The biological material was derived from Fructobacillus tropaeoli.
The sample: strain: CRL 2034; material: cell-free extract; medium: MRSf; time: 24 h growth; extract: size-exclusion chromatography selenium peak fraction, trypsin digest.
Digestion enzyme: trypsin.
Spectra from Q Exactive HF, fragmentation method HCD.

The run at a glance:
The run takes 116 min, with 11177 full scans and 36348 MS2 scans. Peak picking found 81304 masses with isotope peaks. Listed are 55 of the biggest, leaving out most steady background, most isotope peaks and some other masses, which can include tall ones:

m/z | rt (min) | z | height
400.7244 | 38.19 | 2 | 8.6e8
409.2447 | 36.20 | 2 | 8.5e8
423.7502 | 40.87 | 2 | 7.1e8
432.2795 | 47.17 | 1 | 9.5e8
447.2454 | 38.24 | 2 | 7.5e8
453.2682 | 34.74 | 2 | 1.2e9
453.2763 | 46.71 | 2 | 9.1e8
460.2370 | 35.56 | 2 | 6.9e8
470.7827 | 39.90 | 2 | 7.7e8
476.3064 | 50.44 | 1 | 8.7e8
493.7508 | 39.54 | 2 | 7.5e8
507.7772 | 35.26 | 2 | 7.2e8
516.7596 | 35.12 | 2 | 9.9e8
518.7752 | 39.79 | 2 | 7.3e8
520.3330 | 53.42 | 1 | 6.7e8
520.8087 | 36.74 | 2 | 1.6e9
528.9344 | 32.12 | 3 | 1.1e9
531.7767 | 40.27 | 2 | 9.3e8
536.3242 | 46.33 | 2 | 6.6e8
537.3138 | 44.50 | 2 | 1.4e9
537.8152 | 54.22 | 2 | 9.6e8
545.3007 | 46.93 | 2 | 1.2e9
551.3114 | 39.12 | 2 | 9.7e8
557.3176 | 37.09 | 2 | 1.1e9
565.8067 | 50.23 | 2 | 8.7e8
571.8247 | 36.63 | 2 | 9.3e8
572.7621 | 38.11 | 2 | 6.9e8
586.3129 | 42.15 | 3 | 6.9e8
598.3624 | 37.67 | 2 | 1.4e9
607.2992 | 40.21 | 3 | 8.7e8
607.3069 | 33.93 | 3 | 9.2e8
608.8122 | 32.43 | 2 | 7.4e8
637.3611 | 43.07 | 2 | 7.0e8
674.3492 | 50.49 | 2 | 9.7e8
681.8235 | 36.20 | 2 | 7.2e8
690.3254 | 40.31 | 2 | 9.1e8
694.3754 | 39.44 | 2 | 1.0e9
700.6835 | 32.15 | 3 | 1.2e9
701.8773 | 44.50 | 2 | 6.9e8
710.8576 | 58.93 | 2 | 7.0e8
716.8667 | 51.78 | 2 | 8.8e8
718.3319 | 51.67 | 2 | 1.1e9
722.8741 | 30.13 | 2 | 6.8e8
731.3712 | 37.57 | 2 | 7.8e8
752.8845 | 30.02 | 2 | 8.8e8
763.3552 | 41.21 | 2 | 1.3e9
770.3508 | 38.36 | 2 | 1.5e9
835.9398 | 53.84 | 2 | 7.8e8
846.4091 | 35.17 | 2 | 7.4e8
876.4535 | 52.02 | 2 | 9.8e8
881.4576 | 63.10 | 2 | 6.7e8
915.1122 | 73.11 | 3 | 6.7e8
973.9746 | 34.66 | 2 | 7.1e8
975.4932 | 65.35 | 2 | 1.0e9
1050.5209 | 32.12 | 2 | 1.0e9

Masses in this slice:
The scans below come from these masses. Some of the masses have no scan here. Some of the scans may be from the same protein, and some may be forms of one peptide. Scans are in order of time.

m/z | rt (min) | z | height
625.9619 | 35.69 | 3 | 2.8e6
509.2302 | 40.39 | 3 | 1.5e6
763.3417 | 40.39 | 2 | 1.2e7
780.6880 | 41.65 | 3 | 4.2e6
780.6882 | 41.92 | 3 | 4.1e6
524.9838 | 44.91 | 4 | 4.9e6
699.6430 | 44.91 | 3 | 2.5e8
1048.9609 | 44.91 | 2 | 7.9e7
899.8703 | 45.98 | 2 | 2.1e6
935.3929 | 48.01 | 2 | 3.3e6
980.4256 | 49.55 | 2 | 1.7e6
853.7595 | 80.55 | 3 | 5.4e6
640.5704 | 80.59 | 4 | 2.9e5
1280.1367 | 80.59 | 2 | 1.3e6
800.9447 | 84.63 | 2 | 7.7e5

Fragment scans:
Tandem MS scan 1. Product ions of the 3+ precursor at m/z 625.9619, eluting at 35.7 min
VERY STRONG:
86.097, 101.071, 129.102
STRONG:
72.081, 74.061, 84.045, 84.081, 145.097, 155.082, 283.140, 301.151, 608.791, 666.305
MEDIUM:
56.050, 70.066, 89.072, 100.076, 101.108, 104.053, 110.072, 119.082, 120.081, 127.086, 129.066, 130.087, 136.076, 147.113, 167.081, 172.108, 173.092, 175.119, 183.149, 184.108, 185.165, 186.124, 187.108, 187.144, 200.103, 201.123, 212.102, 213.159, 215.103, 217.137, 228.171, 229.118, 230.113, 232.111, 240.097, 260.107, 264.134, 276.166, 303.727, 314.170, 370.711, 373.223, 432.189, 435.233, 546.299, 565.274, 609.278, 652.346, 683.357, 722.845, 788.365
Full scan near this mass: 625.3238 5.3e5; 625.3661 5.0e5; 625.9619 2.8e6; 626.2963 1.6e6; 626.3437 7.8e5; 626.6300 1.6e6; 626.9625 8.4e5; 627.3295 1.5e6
Candidate: ATQMLDSMEENPRPTR
Confidence in the match: very strong, 99%
Not ruled out: none close
Source protein: Pyruvate kinase (FTRO_0020520, A0A3F3GXP2)
Fragment assignments:
mz,ion
70.066,imm. P
74.061,imm. T
84.045,imm. E-18
86.097,imm. L/I
101.071,imm. Q
104.053,imm. M
145.097,a(2)
155.082,b(2)-18
173.092,b(2)
175.119,y(1)
276.166,y(2)
283.140,b(3)-18
301.151,b(3)
370.711,y(6)^2+
373.223,y(3)
432.189,b(4)
435.233,y(7)^2+
565.274,y(9)^2+
608.791,y(10)^2+
666.305,y(11)^2+
722.845,y(12)^2+
788.365,y(13)^2+

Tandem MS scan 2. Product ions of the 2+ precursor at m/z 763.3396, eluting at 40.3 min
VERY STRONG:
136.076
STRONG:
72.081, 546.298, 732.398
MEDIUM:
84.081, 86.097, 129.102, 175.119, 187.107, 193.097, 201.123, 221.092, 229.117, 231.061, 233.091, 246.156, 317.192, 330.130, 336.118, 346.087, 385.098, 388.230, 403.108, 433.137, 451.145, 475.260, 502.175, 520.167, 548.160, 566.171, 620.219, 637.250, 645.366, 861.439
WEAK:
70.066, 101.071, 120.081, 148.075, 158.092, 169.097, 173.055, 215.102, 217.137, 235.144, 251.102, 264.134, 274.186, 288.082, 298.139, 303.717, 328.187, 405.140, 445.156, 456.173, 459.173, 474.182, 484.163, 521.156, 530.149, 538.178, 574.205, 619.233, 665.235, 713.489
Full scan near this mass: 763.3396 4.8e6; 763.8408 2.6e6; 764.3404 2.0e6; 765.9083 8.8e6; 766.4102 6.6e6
Candidate: YGDDDVESVASAAAR
Confidence in the match: very strong, 99%
Not ruled out: none close
Source protein: Pyruvate kinase (FTRO_0020520, A0A3F3GXP2)
Fragment assignments:
mz,ion
72.081,imm. V
136.076,imm. Y
158.092,y(1)-17
169.097,SV-18 internal
173.055,GD internal
175.119,y(1)
187.107,SV internal
193.097,a(2)
201.123,VE-28 internal
215.102,DV internal
221.092,b(2)
229.117,VE internal
231.061,DD internal
246.156,y(2)
288.082,GDD internal
317.192,y(3)
330.130,DDV internal
336.118,b(3)
346.087,DDD internal
388.230,y(4)
403.108,GDDD internal
433.137,b(4)-18
445.156,DDDV internal
451.145,b(4)
459.173,DDVE internal
475.260,y(5)
538.178,a(5)
546.298,y(6)
548.160,b(5)-18
566.171,b(5)
637.250,a(6)
645.366,y(7)
665.235,b(6)
732.398,y(8)
861.439,y(9)

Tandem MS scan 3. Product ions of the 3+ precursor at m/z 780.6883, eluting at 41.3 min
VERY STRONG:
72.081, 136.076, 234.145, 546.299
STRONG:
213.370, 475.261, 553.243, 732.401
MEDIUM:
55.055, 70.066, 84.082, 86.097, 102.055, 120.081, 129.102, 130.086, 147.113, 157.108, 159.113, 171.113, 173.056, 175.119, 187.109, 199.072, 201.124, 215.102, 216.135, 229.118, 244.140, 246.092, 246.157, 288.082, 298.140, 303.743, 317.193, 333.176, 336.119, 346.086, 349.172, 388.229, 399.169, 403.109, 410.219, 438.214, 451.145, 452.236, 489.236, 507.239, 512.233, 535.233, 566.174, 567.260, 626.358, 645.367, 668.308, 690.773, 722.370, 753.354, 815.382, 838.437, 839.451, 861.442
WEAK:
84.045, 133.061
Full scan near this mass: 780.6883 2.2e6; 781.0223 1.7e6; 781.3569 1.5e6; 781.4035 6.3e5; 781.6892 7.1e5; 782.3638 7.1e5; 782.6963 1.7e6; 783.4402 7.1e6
Relative to scan 2, this peptide measures about 814.38 Da heavier. The peaks in common include that scan's y(2), y(3), y(4), y(5), y(6), y(7), y(8) and y(9).
Candidate: SRHADTFYGDDDVESVASAAAR
Confidence in the match: very strong, 99%
Not ruled out: none close
Source protein: Pyruvate kinase (FTRO_0020520, A0A3F3GXP2)
Fragment assignments:
mz,ion
72.081,imm. V
84.045,imm. E-18
102.055,imm. E
120.081,imm. F
136.076,imm. Y
157.108,y(1)-18
159.113,SV-28 internal
171.113,VA internal
173.056,GD internal
175.119,y(1)
187.109,SV internal
201.124,VE-28 internal
215.102,DV internal
229.118,VE internal
244.140,b(2)
246.157,y(2)
288.082,GDD internal
317.193,y(3)
336.119,YGD internal
346.086,DDD internal
388.229,y(4)
403.109,GDDD internal
451.145,YGDD internal
452.236,b(4)
475.261,y(5)
546.299,y(6)
567.260,b(5)
645.367,y(7)
668.308,b(6)
690.773,b(12)^2+
732.401,y(8)
815.382,b(7)
861.442,y(9)

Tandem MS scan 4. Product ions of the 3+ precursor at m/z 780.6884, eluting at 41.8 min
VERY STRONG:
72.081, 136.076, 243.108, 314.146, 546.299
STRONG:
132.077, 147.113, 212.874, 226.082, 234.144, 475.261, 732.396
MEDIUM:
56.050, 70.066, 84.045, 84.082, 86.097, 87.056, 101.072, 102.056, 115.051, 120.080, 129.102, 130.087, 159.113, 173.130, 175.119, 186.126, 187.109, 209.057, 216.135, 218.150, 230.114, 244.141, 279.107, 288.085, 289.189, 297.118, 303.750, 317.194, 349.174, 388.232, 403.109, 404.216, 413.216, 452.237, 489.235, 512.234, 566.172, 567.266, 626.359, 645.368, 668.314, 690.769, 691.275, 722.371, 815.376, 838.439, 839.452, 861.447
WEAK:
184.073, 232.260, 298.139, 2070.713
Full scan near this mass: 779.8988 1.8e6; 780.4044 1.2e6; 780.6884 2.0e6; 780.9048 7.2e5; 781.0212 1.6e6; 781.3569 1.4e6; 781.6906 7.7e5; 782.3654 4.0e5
Same precursor as scan 3. Shared peaks include scan 3's y(1), y(3), y(4), y(5), y(6), y(7), y(8) and y(9).
Candidate: SRHADTFYGDDDVESVASAAAR
Confidence in the match: very strong, 99%
Not ruled out: none close
Source protein: Pyruvate kinase (FTRO_0020520, A0A3F3GXP2)
Fragment assignments:
mz,ion
72.081,imm. V
84.045,imm. E-18
102.056,imm. E
120.080,imm. F
136.076,imm. Y
175.119,y(1)
230.114,ASA internal
244.141,b(2)
288.085,GDD internal
317.194,y(3)
388.232,y(4)
403.109,GDDD internal
452.237,b(4)
475.261,y(5)
546.299,y(6)
567.266,b(5)
645.368,y(7)
668.314,b(6)
690.769,b(12)^2+
691.275,b(12)^2+ M+1
732.396,y(8)
815.376,b(7)
861.447,y(9)

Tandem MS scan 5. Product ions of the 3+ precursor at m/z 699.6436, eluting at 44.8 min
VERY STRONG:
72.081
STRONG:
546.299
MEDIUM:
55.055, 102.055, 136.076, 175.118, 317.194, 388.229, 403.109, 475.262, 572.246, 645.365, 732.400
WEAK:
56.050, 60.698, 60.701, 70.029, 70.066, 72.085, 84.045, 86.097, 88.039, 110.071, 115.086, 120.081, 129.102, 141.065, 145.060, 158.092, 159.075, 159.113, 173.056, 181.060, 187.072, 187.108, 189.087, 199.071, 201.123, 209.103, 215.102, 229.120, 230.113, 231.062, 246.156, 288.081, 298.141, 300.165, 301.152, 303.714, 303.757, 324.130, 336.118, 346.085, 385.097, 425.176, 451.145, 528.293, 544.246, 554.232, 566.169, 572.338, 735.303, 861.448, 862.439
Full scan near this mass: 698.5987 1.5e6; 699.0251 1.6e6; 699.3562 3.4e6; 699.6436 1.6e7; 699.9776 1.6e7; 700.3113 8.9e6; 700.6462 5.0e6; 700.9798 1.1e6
Relative to scan 3, this peptide measures about 243.13 Da lighter. Shared peaks include that scan's y(2), y(3), y(4), y(5), y(6), y(7), y(8) and y(9). Moved by the same mass: that scan's b(4) to 209.103 (b(2) here), b(5) to 324.130 (b(3) here), b(6) to 425.176 (b(4) here), b(7) to 572.246 (b(5) here).
Candidate: HADTFYGDDDVESVASAAAR
Confidence in the match: very strong, 99%
Not ruled out: none close
Source protein: Pyruvate kinase (FTRO_0020520, A0A3F3GXP2)
Fragment assignments:
mz,ion
72.081,imm. V
84.045,imm. E-18
88.039,imm. D
102.055,imm. E
110.071,imm. H
120.081,imm. F
136.076,imm. Y
141.065,AS-18 internal
145.060,GD-28 internal
158.092,y(1)-17
159.075,AS internal
159.113,SV-28 internal
173.056,GD internal
175.118,y(1)
187.072,AD internal
187.108,SV internal
201.123,VE-28 internal
209.103,b(2)
215.102,DV internal
229.120,VE internal
230.113,ASA internal
231.062,DD internal
246.156,y(2)
288.081,GDD internal
300.165,y(3)-17
301.152,ASAA internal
317.194,y(3)
324.130,b(3)
336.118,YGD internal
346.085,DDD internal
388.229,y(4)
403.109,GDDD internal
425.176,b(4)
451.145,YGDD internal
475.262,y(5)
528.293,y(6)-18
546.299,y(6)
554.232,b(5)-18
572.246,b(5)
645.365,y(7)
732.400,y(8)
735.303,b(6)
861.448,y(9)

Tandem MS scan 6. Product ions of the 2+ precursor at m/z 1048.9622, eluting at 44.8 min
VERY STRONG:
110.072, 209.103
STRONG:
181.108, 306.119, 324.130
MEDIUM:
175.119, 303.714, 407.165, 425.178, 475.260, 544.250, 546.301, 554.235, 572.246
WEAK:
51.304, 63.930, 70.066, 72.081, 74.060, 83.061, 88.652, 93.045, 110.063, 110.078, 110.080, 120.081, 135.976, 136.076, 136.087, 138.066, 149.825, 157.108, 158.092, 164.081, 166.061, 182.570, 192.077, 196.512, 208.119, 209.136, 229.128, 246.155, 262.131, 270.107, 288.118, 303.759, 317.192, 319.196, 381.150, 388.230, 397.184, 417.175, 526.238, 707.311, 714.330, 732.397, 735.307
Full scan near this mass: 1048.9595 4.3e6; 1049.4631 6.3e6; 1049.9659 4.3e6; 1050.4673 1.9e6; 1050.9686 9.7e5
Same neutral mass as scan 5, in a different charge state and at about the same time. Shared peaks include that scan's b(6), y(1), y(2), y(3), y(4), y(5), y(6) and y(8).
Candidate: HADTFYGDDDVESVASAAAR
Confidence in the match: very strong, 99%
Not ruled out: none close
Source protein: Pyruvate kinase (FTRO_0020520, A0A3F3GXP2)
Fragment assignments:
mz,ion
72.081,imm. V
74.060,imm. T
110.072,imm. H
120.081,imm. F
136.076,imm. Y
157.108,y(1)-18
158.092,y(1)-17
175.119,y(1)
181.108,a(2)
209.103,b(2)
229.128,y(2)-17
246.155,y(2)
270.107,ADT-18 internal
288.118,ADT internal
306.119,b(3)-18
317.192,y(3)
324.130,b(3)
388.230,y(4)
397.184,a(4)
407.165,b(4)-18
425.178,b(4)
475.260,y(5)
544.250,a(5)
546.301,y(6)
554.235,b(5)-18
572.246,b(5)
707.311,a(6)
732.397,y(8)
735.307,b(6)

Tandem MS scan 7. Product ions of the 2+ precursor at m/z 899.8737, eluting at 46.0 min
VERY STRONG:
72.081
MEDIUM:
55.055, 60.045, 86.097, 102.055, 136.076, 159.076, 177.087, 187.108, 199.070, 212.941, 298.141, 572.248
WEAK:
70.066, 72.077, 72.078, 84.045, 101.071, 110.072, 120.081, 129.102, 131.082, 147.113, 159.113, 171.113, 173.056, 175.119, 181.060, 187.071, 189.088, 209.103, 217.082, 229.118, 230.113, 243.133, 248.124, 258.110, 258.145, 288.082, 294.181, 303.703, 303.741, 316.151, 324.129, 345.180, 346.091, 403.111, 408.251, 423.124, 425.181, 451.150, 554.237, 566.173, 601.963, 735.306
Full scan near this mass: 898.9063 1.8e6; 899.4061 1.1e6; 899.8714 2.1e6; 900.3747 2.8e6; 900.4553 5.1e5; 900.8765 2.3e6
Relative to scan 5, this peptide measures about 298.18 Da lighter. Shared peaks include that scan's b(2), b(3), b(4), b(5) and b(6). Shifted by that mass: scan 5's y(5) to 177.087 (y(2) here), y(6) to 248.124 (y(3) here).
Candidate: HADTFYGDDDVESVASA
Confidence in the match: strong, 85%
Not ruled out: none close
Source protein: Pyruvate kinase (FTRO_0020520, A0A3F3GXP2)
Fragment assignments:
mz,ion
60.045,imm. S
72.081,imm. V
84.045,imm. E-18
102.055,imm. E
110.072,imm. H
120.081,imm. F
136.076,imm. Y
159.076,y(2)-18
159.113,SV-28 internal
171.113,VA internal
173.056,GD internal
177.087,y(2)
187.071,AD internal
187.108,SV internal
189.088,DT-28 internal
199.070,DT-18 internal
209.103,b(2)
217.082,DT internal
229.118,VE internal
230.113,y(3)-18
248.124,y(3)
258.145,SVA internal
288.082,GDD internal
298.141,VES-18 internal
316.151,VES internal
324.129,b(3)
403.111,GDDD internal
425.181,b(4)
554.237,b(5)-18
572.248,b(5)
735.306,b(6)

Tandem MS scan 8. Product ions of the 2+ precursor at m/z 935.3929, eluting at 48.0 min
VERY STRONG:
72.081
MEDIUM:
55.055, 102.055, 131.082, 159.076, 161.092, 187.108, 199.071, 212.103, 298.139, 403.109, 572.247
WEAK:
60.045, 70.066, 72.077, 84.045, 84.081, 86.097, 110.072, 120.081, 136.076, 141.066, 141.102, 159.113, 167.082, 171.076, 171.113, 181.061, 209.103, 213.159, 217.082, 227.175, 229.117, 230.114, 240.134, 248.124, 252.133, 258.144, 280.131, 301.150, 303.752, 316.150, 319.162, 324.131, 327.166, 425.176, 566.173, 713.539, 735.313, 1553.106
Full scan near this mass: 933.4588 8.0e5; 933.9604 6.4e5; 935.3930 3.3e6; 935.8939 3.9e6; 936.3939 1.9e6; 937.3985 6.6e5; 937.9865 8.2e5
Against scan 7, this peptide measures about 71.04 Da heavier. The peaks in common include that scan's b(2), b(3), b(4), b(5) and b(6). Moved by the same mass: scan 7's y(2) to 248.124 (y(3) here), y(3) to 319.162 (y(4) here).
Candidate: HADTFYGDDDVESVASAA
Confidence in the match: strong, 90%
Not ruled out: none close
Source protein: Pyruvate kinase (FTRO_0020520, A0A3F3GXP2)
Fragment assignments:
mz,ion
60.045,imm. S
72.081,imm. V
84.045,imm. E-18
102.055,imm. E
110.072,imm. H
120.081,imm. F
131.082,AS-28 internal
136.076,imm. Y
141.066,AS-18 internal
159.076,AS internal
159.113,SV-28 internal
161.092,y(2)
171.113,VA internal
187.108,SV internal
199.071,DT-18 internal
209.103,b(2)
217.082,DT internal
229.117,VE internal
230.114,y(3)-18
240.134,SVA-18 internal
248.124,y(3)
258.144,SVA internal
298.139,VES-18 internal
301.150,y(4)-18
316.150,VES internal
319.162,y(4)
324.131,b(3)
403.109,GDDD internal
425.176,b(4)
572.247,b(5)
735.313,b(6)

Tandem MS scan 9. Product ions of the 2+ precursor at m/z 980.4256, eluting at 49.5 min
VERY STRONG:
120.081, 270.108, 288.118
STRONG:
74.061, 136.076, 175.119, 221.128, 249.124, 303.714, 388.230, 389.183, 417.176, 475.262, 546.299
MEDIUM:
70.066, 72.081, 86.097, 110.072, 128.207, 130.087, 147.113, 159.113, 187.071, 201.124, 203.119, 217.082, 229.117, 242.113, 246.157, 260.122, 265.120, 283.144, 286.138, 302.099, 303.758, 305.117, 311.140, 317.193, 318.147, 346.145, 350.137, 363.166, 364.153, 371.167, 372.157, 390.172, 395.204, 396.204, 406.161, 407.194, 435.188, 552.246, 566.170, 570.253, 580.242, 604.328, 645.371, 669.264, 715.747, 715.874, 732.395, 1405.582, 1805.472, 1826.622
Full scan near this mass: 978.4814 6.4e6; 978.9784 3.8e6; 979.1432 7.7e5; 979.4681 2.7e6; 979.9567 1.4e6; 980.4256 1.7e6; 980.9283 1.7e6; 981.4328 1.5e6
Relative to scan 5, this peptide measures about 137.07 Da lighter. Shared peaks include that scan's y(1), y(2), y(3), y(4), y(5), y(6), y(7) and y(8).
Candidate: ADTFYGDDDVESVASAAAR
Confidence in the match: strong, 90%
Not ruled out: none close
Source protein: Pyruvate kinase (FTRO_0020520, A0A3F3GXP2)
Fragment assignments:
mz,ion
72.081,imm. V
74.061,imm. T
120.081,imm. F
136.076,imm. Y
175.119,y(1)
187.071,b(2)
201.124,VE-28 internal
217.082,DT internal
221.128,TF-28 internal
229.117,VE internal
246.157,y(2)
249.124,TF internal
260.122,a(3)
270.108,b(3)-18
283.144,FY-28 internal
288.118,b(3)
311.140,FY internal
317.193,y(3)
364.153,DTF internal
388.230,y(4)
407.194,a(4)
417.176,b(4)-18
435.188,b(4)
475.262,y(5)
546.299,y(6)
580.242,b(5)-18
645.371,y(7)
732.395,y(8)

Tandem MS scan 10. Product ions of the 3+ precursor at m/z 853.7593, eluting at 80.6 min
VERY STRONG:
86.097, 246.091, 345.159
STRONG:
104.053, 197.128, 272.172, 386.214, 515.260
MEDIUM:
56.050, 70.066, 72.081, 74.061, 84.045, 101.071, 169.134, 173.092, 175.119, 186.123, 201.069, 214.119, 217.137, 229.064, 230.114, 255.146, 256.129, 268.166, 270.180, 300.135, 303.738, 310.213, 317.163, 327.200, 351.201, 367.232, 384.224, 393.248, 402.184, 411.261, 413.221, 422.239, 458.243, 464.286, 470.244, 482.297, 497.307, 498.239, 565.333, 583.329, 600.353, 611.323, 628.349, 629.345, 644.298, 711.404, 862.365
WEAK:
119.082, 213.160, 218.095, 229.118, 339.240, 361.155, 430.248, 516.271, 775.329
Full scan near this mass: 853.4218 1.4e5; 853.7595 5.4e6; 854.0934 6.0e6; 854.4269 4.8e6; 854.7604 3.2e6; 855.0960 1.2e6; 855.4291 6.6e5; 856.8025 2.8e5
Candidate: MNVLGLPVITATQMLDSMEENPR
Confidence in the match: very strong, 99%
Not ruled out: none close
Source protein: Pyruvate kinase (FTRO_0020520, A0A3F3GXP2)
Fragment assignments:
mz,ion
70.066,imm. P
72.081,imm. V
74.061,imm. T
84.045,imm. E-18
86.097,imm. L/I
101.071,imm. Q
104.053,imm. M
169.134,PV-28 internal
173.092,TA internal
175.119,y(1)
186.123,NV-28 internal
197.128,PV internal
213.160,VL internal
214.119,NV internal
218.095,a(2)
229.064,b(2)-17
229.118,LD internal
230.114,TQ internal
246.091,b(2)
255.146,y(2)-17
268.166,GLP internal
270.180,VLG internal
272.172,y(2)
310.213,LPV internal
317.163,a(3)
327.200,NVL internal
345.159,b(3)
361.155,TQM internal
367.232,GLPV internal
384.224,NVLG internal
386.214,y(3)
411.261,PVIT internal
430.248,a(4)
458.243,b(4)
482.297,PVITA internal
498.239,b(5)-17
515.260,b(5)
600.353,a(6)
611.323,b(6)-17
628.349,b(6)
644.298,y(5)
862.365,y(7)

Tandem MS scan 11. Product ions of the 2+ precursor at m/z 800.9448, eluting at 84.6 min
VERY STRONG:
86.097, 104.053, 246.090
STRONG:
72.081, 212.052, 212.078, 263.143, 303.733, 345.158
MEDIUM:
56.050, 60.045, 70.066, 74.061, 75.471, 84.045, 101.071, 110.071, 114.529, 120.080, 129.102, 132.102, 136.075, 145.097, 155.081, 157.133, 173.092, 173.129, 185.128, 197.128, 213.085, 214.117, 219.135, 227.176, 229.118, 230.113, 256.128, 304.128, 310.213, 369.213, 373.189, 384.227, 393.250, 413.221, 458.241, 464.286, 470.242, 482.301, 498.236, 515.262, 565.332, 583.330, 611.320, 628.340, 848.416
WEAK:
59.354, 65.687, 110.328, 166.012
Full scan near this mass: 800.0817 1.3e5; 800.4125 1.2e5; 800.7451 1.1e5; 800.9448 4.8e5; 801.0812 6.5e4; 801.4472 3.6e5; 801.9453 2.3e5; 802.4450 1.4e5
Against scan 10, the neutral mass is about 958.38 Da lighter. Recurring here: scan 10's b(2), b(3), b(4), b(5) and b(6).
Candidate: MNVLGLPVITATQML
Confidence in the match: very strong, 99%
Not ruled out: none close
Source protein: Pyruvate kinase (FTRO_0020520, A0A3F3GXP2)
Fragment assignments:
mz,ion
70.066,imm. P
72.081,imm. V
74.061,imm. T
84.045,imm. Q-17
86.097,imm. L/I
101.071,imm. Q
104.053,imm. M
132.102,y(1)
145.097,TA-28 internal
155.081,TA-18 internal
173.092,TA internal
197.128,PV internal
214.117,NV internal
230.113,TQ internal
246.090,b(2)
263.143,y(2)
310.213,LPV internal
345.158,b(3)
373.189,y(3)-18
458.241,b(4)
498.236,b(5)-17
515.262,b(5)
611.320,b(6)-17
628.340,b(6)

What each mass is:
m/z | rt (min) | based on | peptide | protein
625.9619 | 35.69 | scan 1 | ATQMLDSMEENPRPTR | Pyruvate kinase (A0A3F3GXP2)
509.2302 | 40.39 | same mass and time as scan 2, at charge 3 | YGDDDVESVASAAAR | Pyruvate kinase (A0A3F3GXP2)
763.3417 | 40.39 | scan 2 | YGDDDVESVASAAAR | Pyruvate kinase (A0A3F3GXP2)
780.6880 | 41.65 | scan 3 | SRHADTFYGDDDVESVASAAAR | Pyruvate kinase (A0A3F3GXP2)
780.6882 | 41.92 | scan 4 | SRHADTFYGDDDVESVASAAAR | Pyruvate kinase (A0A3F3GXP2)
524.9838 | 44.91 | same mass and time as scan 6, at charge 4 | HADTFYGDDDVESVASAAAR | Pyruvate kinase (A0A3F3GXP2)
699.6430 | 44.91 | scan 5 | HADTFYGDDDVESVASAAAR | Pyruvate kinase (A0A3F3GXP2)
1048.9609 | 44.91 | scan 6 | HADTFYGDDDVESVASAAAR | Pyruvate kinase (A0A3F3GXP2)
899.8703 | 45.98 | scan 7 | HADTFYGDDDVESVASA | Pyruvate kinase (A0A3F3GXP2)
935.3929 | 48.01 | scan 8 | HADTFYGDDDVESVASAA | Pyruvate kinase (A0A3F3GXP2)
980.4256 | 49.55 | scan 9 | ADTFYGDDDVESVASAAAR | Pyruvate kinase (A0A3F3GXP2)
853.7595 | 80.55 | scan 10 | MNVLGLPVITATQMLDSMEENPR | Pyruvate kinase (A0A3F3GXP2)
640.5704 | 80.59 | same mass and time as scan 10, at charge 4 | MNVLGLPVITATQMLDSMEENPR | Pyruvate kinase (A0A3F3GXP2)
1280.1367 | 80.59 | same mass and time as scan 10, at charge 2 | MNVLGLPVITATQMLDSMEENPR | Pyruvate kinase (A0A3F3GXP2)
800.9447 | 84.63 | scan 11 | MNVLGLPVITATQML | Pyruvate kinase (A0A3F3GXP2)

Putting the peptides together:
- Scans 1, 2, 3, 4, 5, 6, 7, 8, 9, 10 and 11: 9 peptides of Pyruvate kinase (FTRO_0020520, A0A3F3GXP2). These scans cover residues 268-293 and 344-365 of its 472 residues.